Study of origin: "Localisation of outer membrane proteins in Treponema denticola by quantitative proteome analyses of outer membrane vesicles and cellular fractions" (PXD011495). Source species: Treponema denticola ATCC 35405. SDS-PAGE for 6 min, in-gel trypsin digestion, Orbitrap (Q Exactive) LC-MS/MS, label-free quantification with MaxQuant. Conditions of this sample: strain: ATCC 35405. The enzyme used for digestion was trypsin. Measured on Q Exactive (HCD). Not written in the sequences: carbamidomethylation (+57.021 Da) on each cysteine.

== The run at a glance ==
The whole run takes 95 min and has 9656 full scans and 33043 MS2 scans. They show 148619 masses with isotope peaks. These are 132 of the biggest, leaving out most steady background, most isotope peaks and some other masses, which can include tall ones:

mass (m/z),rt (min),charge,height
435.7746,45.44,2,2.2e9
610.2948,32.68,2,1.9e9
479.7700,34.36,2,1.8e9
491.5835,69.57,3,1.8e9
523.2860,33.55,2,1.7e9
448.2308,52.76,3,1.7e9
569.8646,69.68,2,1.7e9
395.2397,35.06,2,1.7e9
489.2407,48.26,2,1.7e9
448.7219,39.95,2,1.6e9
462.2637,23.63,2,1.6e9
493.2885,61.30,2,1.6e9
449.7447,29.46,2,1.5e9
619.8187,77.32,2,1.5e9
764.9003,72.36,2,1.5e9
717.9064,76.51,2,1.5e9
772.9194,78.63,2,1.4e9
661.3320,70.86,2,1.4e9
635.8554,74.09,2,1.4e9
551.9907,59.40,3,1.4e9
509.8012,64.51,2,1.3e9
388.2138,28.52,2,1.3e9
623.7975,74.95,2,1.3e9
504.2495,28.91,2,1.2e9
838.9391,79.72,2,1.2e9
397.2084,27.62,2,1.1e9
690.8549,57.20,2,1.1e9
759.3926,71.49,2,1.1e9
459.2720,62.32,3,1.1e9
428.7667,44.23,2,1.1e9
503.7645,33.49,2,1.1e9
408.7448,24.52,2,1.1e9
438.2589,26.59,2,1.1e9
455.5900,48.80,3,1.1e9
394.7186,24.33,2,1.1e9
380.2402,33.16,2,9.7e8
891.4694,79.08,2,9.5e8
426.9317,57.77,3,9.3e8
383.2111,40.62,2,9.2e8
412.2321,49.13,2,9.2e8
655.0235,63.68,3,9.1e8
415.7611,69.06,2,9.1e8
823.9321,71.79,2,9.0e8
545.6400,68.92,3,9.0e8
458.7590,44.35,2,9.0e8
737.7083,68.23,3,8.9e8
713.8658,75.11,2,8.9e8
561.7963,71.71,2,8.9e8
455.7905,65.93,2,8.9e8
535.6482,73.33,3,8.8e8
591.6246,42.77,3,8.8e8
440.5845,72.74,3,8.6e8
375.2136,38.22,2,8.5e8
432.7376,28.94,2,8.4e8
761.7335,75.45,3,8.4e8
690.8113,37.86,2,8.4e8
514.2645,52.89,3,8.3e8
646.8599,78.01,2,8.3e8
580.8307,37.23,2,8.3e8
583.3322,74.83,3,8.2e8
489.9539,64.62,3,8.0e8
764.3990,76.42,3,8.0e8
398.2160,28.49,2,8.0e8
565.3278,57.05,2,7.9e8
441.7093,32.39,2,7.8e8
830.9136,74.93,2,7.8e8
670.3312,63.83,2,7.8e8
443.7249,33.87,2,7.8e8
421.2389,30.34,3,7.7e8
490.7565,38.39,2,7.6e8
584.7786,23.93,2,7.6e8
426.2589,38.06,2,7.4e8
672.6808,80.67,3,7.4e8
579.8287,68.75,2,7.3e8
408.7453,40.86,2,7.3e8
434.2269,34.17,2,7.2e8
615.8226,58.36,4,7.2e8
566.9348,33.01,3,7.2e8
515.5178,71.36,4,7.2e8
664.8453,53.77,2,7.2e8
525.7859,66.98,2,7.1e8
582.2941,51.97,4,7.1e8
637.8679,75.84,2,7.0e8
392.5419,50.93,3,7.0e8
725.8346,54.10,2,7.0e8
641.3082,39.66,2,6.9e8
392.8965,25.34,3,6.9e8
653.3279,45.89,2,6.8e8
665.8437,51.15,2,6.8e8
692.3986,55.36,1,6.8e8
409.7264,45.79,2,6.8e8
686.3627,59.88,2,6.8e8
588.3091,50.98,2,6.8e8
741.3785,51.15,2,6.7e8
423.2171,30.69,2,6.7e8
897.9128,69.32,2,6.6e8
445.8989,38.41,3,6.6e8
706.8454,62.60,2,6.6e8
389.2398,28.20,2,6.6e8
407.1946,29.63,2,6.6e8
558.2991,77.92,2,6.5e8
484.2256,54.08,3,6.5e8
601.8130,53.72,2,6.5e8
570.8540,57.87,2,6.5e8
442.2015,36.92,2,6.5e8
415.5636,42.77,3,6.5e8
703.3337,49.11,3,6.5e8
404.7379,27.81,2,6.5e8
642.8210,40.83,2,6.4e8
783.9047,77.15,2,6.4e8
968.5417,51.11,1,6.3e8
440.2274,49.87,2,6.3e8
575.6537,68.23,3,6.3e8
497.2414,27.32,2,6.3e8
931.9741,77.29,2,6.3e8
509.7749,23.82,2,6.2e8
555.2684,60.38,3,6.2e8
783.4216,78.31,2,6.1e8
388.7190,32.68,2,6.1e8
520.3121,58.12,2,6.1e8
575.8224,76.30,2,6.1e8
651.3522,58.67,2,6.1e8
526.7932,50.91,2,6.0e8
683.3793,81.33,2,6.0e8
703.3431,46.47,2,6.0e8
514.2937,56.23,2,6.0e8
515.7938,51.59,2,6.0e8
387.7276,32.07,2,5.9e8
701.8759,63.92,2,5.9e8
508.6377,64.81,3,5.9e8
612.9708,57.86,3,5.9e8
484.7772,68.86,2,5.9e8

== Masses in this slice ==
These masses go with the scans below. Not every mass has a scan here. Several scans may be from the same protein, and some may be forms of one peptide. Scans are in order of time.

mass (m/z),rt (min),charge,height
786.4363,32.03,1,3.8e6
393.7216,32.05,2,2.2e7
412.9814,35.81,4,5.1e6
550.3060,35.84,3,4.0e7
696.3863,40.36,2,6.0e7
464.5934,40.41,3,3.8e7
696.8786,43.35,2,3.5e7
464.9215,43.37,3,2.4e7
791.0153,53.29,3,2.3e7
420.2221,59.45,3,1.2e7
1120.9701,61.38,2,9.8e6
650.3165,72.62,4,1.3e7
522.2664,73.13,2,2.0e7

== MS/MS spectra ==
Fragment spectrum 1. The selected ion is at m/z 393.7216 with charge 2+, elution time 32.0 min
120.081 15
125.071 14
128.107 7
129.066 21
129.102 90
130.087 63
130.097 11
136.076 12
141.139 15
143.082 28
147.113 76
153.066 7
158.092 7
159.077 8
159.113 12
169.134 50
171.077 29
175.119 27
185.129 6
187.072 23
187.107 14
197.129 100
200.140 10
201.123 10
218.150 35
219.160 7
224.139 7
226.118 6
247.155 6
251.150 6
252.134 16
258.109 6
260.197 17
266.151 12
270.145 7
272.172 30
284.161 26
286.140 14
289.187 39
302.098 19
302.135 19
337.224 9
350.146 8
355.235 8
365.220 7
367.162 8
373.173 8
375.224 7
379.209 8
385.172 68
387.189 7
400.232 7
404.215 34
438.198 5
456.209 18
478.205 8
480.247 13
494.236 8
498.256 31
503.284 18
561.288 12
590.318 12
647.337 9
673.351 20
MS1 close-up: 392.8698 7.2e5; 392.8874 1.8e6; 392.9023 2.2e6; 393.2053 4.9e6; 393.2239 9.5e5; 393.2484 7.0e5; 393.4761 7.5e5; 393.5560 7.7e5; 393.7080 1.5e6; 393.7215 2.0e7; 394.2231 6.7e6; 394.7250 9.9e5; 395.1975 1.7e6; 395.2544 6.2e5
Ion assignments:
y(1): 147.113
y(2): 218.150
y(3): 289.187
y(4): 404.215
y(5): 503.284
y(6): 590.318
y(7): 647.337
b(2): 197.129
b(3): 284.161
b(5): 498.256
y(1)-H2O: 129.102
y(1)-NH3: 130.087
y(2)-H2O: 200.140
y(2)-NH3: 201.123
y(4)-NH3: 387.189
b(3)-H2O: 266.151
b(4)-H2O: 365.220
b(5)-H2O: 480.247
a(2): 169.134
internal AA: 143.082
internal DA-CO: 159.077
internal SV-CO: 159.113
internal DA: 187.072
internal SV: 187.107
internal DAA: 258.109
internal VDA: 286.140
internal SVD: 302.135
internal SVDA: 373.173
Rank 1: [Delta:H(2)C(2)]-IGSVDAAK
P(correct): 0.90

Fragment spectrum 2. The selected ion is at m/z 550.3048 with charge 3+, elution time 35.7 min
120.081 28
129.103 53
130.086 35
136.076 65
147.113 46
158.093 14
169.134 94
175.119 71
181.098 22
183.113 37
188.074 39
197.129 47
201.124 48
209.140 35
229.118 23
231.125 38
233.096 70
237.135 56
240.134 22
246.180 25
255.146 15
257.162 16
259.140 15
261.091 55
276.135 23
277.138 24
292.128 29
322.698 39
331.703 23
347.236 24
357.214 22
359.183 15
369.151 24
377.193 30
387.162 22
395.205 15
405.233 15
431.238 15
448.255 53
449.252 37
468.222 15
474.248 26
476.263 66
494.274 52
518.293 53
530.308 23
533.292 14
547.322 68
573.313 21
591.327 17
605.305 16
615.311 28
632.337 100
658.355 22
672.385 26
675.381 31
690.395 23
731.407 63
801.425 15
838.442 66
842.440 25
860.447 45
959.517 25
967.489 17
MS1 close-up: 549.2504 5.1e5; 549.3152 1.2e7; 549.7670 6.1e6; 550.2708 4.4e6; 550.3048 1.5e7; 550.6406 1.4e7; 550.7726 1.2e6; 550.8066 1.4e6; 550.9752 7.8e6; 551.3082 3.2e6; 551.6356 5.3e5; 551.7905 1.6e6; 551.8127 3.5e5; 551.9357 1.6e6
Ion assignments:
y(1): 147.113
y(2): 246.180
y(5): 518.293
y(6): 632.337
y(7): 731.407
y(8): 860.447
y(9): 959.517
b(3): 395.205
b(4): 494.274
b(5): 591.327
b(6): 690.395
y(1)-H2O: 129.103
y(1)-NH3: 130.086
y(6)-NH3: 615.311
y(8)-H2O: 842.440
b(2)-H2O: 240.134
b(3)-H2O: 377.193
b(4)-H2O: 476.263
b(5)-H2O: 573.313
b(6)-H2O: 672.385
internal NGNT: 387.162
Rank 1: EKHVPVVEVNGNTVK
P(correct): 0.99
Another precursor seems to contribute: MEYQVTATR [z=2] - y(1) 175.119, b(2) 261.091, y(4) 448.255, y(5) 547.322, y(6) 675.381, y(7) 838.442, y(8) 967.489

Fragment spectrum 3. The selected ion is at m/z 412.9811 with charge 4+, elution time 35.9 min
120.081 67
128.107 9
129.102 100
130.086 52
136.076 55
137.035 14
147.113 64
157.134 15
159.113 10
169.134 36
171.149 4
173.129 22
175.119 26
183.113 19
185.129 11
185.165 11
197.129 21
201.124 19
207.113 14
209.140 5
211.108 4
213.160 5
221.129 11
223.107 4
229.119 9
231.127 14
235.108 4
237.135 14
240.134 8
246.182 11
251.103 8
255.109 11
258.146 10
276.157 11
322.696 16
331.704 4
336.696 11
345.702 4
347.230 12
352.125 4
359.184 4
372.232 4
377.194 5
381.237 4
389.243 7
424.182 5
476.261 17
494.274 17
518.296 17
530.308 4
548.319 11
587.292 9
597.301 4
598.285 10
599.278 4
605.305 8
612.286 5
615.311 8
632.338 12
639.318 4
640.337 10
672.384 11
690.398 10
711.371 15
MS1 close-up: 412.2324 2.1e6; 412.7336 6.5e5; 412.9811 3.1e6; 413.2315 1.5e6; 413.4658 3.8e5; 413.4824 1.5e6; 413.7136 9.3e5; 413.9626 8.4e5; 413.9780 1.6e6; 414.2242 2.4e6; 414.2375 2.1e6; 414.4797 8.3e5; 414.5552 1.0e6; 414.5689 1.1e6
The same neutral mass as scan 2, at another charge and at about the same time. The peaks in common include that scan's b(4), b(6), y(1), y(2), y(5) and y(6).
Ion assignments:
y(1): 147.113
y(2): 246.182
y(3): 347.230
y(5): 518.296
y(6): 632.338
b(2): 258.146
b(4): 494.274
b(6): 690.398
b(6)^2+: 345.702
y(1)-H2O: 129.102
y(1)-NH3: 130.086
y(6)-NH3: 615.311
b(2)-H2O: 240.134
b(3)-H2O: 377.194
b(4)-H2O: 476.261
b(6)-H2O: 672.384
b(6)-H2O^2+: 336.696
Rank 1: EKHVPVVEVNGNTVK
P(correct): 0.99

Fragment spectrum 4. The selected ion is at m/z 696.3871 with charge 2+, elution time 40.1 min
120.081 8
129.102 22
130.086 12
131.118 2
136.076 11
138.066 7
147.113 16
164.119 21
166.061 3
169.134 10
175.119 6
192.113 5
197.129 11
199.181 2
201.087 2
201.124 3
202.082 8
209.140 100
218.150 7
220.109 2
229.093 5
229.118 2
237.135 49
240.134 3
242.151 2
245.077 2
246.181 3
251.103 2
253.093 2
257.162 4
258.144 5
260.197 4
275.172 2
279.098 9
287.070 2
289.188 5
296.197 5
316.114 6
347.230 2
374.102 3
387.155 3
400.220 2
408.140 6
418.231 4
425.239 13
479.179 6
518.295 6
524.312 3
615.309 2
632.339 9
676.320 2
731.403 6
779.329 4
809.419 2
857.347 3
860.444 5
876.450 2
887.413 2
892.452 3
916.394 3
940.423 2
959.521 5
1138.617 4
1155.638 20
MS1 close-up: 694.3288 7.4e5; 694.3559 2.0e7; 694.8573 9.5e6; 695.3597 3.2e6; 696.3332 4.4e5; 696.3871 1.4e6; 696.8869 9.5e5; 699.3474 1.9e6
Compared with scan 2, this peptide measures about 257.13 Da lighter. Recurring here: that scan's y(1), y(2), y(5), y(6), y(7), y(8) and y(9). Moved by the same mass: that scan's b(4) to 237.135 (b(2) here).
Ion assignments:
y(1): 147.113
y(2): 246.181
y(3): 347.230
y(5): 518.295
y(6): 632.339
y(7): 731.403
y(8): 860.444
y(9): 959.521
y(11): 1155.638
b(2): 237.135
y(1)-H2O: 129.102
y(1)-NH3: 130.086
y(6)-NH3: 615.309
y(11)-NH3: 1138.617
a(2): 209.140
internal VP-CO: 169.134
internal VP: 197.129
internal TV: 201.124
internal VE: 229.118
internal VPV: 296.197
internal PVVE: 425.239
internal PVVEV: 524.312
Rank 1: HVPVVEVNGNTVK
P(correct): 0.99

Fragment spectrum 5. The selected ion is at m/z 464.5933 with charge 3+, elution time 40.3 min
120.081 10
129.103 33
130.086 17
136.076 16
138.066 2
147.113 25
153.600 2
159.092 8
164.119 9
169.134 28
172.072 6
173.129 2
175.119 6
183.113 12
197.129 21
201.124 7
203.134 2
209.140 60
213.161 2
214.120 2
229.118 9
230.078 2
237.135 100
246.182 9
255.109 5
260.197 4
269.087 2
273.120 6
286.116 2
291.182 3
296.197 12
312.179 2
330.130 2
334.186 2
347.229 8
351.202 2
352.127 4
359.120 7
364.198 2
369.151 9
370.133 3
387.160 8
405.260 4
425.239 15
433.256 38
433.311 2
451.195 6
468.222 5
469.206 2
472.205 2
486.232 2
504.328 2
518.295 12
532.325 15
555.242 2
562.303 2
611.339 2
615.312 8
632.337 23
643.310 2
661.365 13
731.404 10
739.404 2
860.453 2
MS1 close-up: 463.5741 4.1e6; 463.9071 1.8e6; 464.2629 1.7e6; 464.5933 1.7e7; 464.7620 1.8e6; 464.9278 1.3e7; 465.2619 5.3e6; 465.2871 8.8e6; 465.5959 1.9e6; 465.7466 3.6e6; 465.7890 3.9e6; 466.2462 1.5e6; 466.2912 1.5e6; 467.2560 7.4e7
Same neutral mass as scan 4, at another charge and at about the same time. The peaks in common include that scan's b(2), y(1), y(2), y(3), y(5), y(6), y(7) and y(8).
Ion assignments:
y(1): 147.113
y(2): 246.182
y(3): 347.229
y(5): 518.295
y(6): 632.337
y(7): 731.404
y(8): 860.453
b(2): 237.135
b(3): 334.186
b(4): 433.256
b(5): 532.325
b(6): 661.365
y(1)-H2O: 129.103
y(1)-NH3: 130.086
y(6)-NH3: 615.312
a(2): 209.140
a(4): 405.260
a(5): 504.328
internal VP-CO: 169.134
internal NG: 172.072
internal TV-CO: 173.129
internal TV-H2O: 183.113
internal VP: 197.129
internal TV: 201.124
internal VN: 214.120
internal VE: 229.118
internal GNT-H2O: 255.109
internal GNT: 273.120
internal NGN: 286.116
internal VPV: 296.197
internal NGNT: 387.160
internal PVVE: 425.239
Rank 1: HVPVVEVNGNTVK
P(correct): 0.99

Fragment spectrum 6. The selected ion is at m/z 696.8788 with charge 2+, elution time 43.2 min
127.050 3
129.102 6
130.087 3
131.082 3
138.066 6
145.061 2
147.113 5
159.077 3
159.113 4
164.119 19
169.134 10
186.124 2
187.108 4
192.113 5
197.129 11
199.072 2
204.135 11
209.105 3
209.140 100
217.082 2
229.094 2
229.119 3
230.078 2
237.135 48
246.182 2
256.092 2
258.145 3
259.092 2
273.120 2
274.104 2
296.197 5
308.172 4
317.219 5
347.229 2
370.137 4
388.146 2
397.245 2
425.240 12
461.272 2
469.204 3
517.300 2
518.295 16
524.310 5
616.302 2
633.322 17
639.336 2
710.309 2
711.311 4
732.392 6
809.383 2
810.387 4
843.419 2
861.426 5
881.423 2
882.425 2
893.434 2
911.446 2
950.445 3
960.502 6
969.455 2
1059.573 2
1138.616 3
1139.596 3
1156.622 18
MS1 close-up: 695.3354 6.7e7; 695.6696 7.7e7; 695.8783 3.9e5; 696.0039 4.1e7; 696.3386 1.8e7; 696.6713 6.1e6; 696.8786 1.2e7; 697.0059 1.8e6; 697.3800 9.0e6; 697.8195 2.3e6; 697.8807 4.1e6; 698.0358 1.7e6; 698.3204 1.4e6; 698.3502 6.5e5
Relative to scan 4, the neutral mass is about 0.98 Da heavier. The peaks in common include scan 4's b(2), y(1), y(2), y(3) and y(5). Moved by the same mass: scan 4's y(6) to 633.322, y(7) to 732.392, y(8) to 861.426, y(9) to 960.502, y(11) to 1156.622.
Ion assignments:
y(1): 147.113
y(2): 246.182
y(3): 347.229
y(4): 461.272
y(5): 518.295
y(6): 633.322
y(7): 732.392
y(8): 861.426
y(9): 960.502
y(10): 1059.573
y(11): 1156.622
b(2): 237.135
y(1)-H2O: 129.102
y(1)-NH3: 130.087
y(8)-H2O: 843.419
y(11)-H2O: 1138.616
y(11)-NH3: 1139.596
a(2): 209.140
internal VP-CO: 169.134
internal VP: 197.129
internal VE: 229.119
internal GNT: 273.120
internal VPV: 296.197
internal N[Deamidated]GNT: 388.146
internal PVVE: 425.240
internal PVVEV: 524.310
internal PVVEVN[Deamidated]: 639.336
Rank 1: HVPVVEVN[Deamidated]GNTVK
P(correct): 0.99

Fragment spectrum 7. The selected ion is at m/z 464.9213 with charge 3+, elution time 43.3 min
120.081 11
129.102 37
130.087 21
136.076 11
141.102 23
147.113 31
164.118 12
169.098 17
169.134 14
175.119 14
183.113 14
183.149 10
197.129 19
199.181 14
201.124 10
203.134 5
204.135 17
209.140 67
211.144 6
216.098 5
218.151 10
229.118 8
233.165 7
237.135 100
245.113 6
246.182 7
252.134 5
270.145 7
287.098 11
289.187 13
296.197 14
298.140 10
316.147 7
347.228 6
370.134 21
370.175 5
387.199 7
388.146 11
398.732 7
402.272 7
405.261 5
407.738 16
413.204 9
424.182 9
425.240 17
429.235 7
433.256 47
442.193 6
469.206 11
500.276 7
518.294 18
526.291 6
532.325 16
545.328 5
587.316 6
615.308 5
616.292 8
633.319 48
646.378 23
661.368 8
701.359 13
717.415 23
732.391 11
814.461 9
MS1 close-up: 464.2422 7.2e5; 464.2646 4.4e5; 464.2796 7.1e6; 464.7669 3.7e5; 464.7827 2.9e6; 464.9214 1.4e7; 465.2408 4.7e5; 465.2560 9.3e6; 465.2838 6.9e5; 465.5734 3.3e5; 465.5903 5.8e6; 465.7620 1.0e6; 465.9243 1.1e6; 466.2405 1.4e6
The same neutral mass as scan 6, in a different charge state and at about the same time. Shared peaks include scan 6's b(2), y(1), y(2), y(3), y(5), y(6) and y(7).
Ion assignments:
y(1): 147.113
y(2): 246.182
y(3): 347.228
y(5): 518.294
y(6): 633.319
y(7): 732.391
b(2): 237.135
b(4): 433.256
b(5): 532.325
b(6): 661.368
y(1)-H2O: 129.102
y(1)-NH3: 130.087
y(6)-H2O: 615.308
y(6)-NH3: 616.292
a(2): 209.140
a(4): 405.261
internal VP-CO: 169.134
internal TV-H2O: 183.113
internal VP: 197.129
internal TV: 201.124
internal NT: 216.098
internal VE: 229.118
internal N[Deamidated]GN: 287.098
internal VPV: 296.197
internal N[Deamidated]GNT: 388.146
internal PVVE: 425.240
Rank 1: HVPVVEVN[Deamidated]GNTVK
P(correct): 0.98

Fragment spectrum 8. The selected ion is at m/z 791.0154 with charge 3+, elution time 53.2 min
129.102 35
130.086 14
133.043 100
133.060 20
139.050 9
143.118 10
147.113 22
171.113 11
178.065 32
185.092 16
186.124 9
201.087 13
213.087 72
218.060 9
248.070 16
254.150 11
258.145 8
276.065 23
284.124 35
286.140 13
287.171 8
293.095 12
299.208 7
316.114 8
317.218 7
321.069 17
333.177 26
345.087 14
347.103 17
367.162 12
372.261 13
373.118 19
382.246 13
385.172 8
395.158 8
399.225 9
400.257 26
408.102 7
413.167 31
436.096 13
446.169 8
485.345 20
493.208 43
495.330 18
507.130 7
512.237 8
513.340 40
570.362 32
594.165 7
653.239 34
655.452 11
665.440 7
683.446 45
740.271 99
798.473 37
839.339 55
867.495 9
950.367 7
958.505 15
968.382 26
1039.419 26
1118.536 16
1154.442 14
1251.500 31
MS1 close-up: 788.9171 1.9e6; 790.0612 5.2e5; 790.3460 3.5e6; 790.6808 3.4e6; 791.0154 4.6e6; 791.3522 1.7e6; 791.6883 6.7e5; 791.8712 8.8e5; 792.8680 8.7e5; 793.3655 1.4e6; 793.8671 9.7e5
Ion assignments:
y(1): 147.113
y(3): 333.177
y(4): 493.208
y(5): 653.239
y(6): 740.271
y(7): 839.339
y(8): 968.382
y(9): 1039.419
y(10): 1154.442
y(11): 1251.500
b(2): 186.124
b(3): 287.171
b(4): 400.257
b(5): 513.340
b(6): 570.362
b(7): 683.446
b(8): 798.473
b(9): 958.505
b(10): 1118.536
y(1)-H2O: 129.102
y(1)-NH3: 130.086
y(2)-H2O: 258.145
y(8)-H2O: 950.367
b(4)-H2O: 382.246
b(5)-H2O: 495.330
b(7)-H2O: 665.440
a(4): 372.261
a(5): 485.345
a(7): 655.452
internal IG-CO: 143.118
internal IG: 171.113
internal PD-CO: 185.092
internal AE: 201.087
internal PD: 213.087
internal CG: 218.060
internal SC: 248.070
internal DC: 276.065
internal PDA: 284.124
internal GID: 286.140
internal DAE: 316.114
internal CC: 321.069
internal CGE: 347.103
internal CPD: 373.118
internal IGID: 399.225
internal SCC: 408.102
internal PDAE: 413.167
internal DCC: 436.096
internal GIDC: 446.169
internal CCGE: 507.130
internal PDAEV: 512.237
imm C(cam): 133.043
Rank 1: KGTIIGIDCCPDAEVSCCGEK at M+2
P(correct): 0.99

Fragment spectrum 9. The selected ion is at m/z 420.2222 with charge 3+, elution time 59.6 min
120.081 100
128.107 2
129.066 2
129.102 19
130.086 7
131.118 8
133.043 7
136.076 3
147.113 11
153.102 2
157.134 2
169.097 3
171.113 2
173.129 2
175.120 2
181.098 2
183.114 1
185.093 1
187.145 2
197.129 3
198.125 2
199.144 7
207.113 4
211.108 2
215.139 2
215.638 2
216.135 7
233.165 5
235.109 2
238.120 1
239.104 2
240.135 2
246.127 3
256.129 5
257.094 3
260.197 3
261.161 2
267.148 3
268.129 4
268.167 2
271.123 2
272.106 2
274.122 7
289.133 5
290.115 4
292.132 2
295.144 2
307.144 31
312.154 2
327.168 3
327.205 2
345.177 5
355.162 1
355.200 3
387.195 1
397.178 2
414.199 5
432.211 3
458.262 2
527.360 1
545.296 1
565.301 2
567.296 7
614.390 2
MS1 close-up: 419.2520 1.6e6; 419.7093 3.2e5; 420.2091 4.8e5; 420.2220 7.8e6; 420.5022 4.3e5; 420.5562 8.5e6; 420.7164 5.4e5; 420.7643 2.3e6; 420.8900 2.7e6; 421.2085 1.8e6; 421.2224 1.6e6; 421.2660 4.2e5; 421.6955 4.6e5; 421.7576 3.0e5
Ion assignments:
y(1): 147.113
y(2): 307.144
y(4): 567.296
b(2): 216.135
b(3): 345.177
b(4): 458.262
b(5): 545.296
y(1)-H2O: 129.102
y(1)-NH3: 130.086
y(2)-H2O: 289.133
y(2)-NH3: 290.115
b(2)-H2O: 198.125
b(3)-H2O: 327.168
internal SF-CO: 207.113
internal FL-CO: 233.165
internal SF: 235.109
internal LC-CO: 246.127
internal FL: 261.161
internal FF-CO: 267.148
internal LC: 274.122
internal FF: 295.144
imm F: 120.081
imm C(cam): 133.043
Rank 1: SKEISFFLCK
P(correct): 0.99

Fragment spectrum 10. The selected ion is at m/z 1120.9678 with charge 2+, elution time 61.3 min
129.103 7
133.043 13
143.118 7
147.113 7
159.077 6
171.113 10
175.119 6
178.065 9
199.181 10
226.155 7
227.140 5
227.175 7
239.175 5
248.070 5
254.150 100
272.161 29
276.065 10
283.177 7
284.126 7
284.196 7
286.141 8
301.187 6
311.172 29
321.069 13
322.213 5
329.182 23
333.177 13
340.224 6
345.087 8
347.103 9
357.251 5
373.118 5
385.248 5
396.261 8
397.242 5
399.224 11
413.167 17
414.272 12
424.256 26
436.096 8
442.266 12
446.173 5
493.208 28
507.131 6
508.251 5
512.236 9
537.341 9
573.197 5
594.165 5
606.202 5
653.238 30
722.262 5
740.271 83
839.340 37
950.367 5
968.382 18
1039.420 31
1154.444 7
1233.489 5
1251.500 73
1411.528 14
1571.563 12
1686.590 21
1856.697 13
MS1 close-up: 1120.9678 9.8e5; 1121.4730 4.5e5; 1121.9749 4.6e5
Ion assignments:
y(1): 147.113
y(3): 333.177
y(4): 493.208
y(5): 653.238
y(6): 740.271
y(7): 839.340
y(8): 968.382
y(9): 1039.420
y(10): 1154.444
y(11): 1251.500
y(12): 1411.528
y(13): 1571.563
y(14): 1686.590
y(16): 1856.697
b(2): 159.077
b(3): 272.161
b(4): 385.248
b(5): 442.266
y(1)-H2O: 129.103
y(6)-H2O: 722.262
y(8)-H2O: 950.367
y(11)-H2O: 1233.489
b(3)-H2O: 254.150
b(5)-H2O: 424.256
b(6)-H2O: 537.341
a(4): 357.251
a(5): 414.272
internal IG-CO: 143.118
internal IG: 171.113
internal II-CO: 199.181
internal II: 227.175
internal SC: 248.070
internal DC: 276.065
internal PDA: 284.126
internal IIG: 284.196
internal GID: 286.141
internal CC: 321.069
internal CGE: 347.103
internal CPD: 373.118
internal IGID: 399.224
internal PDAE: 413.167
internal DCC: 436.096
internal GIDC: 446.173
internal CCGE: 507.131
internal PDAEV: 512.236
imm C(cam): 133.043
Rank 1: GTIIGIDCCPDAEVSCCGEK
P(correct): 0.99

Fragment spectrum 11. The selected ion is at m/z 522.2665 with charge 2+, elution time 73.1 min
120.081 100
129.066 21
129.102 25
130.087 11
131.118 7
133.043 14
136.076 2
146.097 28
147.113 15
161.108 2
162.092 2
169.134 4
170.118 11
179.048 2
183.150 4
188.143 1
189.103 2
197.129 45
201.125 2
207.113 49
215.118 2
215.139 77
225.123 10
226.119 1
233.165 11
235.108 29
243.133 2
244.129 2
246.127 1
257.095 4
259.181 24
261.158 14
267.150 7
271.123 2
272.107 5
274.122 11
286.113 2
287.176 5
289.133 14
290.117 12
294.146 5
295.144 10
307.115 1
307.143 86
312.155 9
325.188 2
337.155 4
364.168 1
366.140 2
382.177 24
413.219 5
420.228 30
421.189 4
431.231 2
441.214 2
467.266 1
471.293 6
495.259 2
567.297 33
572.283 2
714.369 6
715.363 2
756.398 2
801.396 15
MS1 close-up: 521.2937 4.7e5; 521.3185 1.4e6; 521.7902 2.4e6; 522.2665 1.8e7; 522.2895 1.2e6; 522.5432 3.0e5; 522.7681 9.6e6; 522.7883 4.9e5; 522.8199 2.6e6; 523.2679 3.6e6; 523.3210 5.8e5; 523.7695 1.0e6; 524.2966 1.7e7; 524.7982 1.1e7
Against scan 9, the neutral mass is about 215.13 Da lighter. Shared peaks include scan 9's y(1), y(2) and y(4). Shifted by that mass: scan 9's b(4) to 243.133 (b(2) here).
Ion assignments:
y(1): 147.113
y(2): 307.143
y(3): 420.228
y(4): 567.297
y(5): 714.369
y(6): 801.396
b(2): 243.133
y(1)-H2O: 129.102
y(1)-NH3: 130.087
y(2)-H2O: 289.133
y(2)-NH3: 290.117
b(2)-H2O: 225.123
b(3)-H2O: 312.155
a(2): 215.139
internal IS: 201.125
internal SF-CO: 207.113
internal FL-CO: 233.165
internal SF: 235.108
internal LC-CO: 246.127
internal FL: 261.158
internal FF-CO: 267.150
internal LC: 274.122
internal FF: 295.144
internal SFF-H2O: 364.168
internal SFF: 382.177
internal FLC: 421.189
internal ISFF: 495.259
imm F: 120.081
imm C(cam): 133.043
Rank 1: EISFFLCK
P(correct): 0.99

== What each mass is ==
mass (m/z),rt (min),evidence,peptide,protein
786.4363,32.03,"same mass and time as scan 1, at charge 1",[Delta:H(2)C(2)]-IGSVDAAK,Desulfoferrodoxin/neelaredoxin (Q73LV8)
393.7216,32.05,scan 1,[Delta:H(2)C(2)]-IGSVDAAK,Desulfoferrodoxin/neelaredoxin (Q73LV8)
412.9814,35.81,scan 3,EKHVPVVEVNGNTVK,Desulfoferrodoxin/neelaredoxin (Q73LV8)
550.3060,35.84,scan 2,EKHVPVVEVNGNTVK,Desulfoferrodoxin/neelaredoxin (Q73LV8)
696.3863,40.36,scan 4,HVPVVEVNGNTVK,Desulfoferrodoxin/neelaredoxin (Q73LV8)
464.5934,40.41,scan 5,HVPVVEVNGNTVK,Desulfoferrodoxin/neelaredoxin (Q73LV8)
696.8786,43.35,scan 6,HVPVVEVN[Deamidated]GNTVK,Desulfoferrodoxin/neelaredoxin (Q73LV8)
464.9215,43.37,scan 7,HVPVVEVN[Deamidated]GNTVK,Desulfoferrodoxin/neelaredoxin (Q73LV8)
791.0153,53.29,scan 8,KGTIIGIDCCPDAEVSCCGEK at M+2,Desulfoferrodoxin/neelaredoxin (Q73LV8)
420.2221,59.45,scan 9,SKEISFFLCK,Desulfoferrodoxin/neelaredoxin (Q73LV8)
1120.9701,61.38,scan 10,GTIIGIDCCPDAEVSCCGEK,Desulfoferrodoxin/neelaredoxin (Q73LV8)
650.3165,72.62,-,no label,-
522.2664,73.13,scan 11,EISFFLCK,Desulfoferrodoxin/neelaredoxin (Q73LV8)

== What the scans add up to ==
- Scans 1, 2, 3, 4, 5, 6, 7, 8, 9, 10 and 11: 7 peptides of Desulfoferrodoxin/neelaredoxin (TDE_1754, Q73LV8). These scans cover residues 2-11, 14-34 and 40-62 of its 128 residues.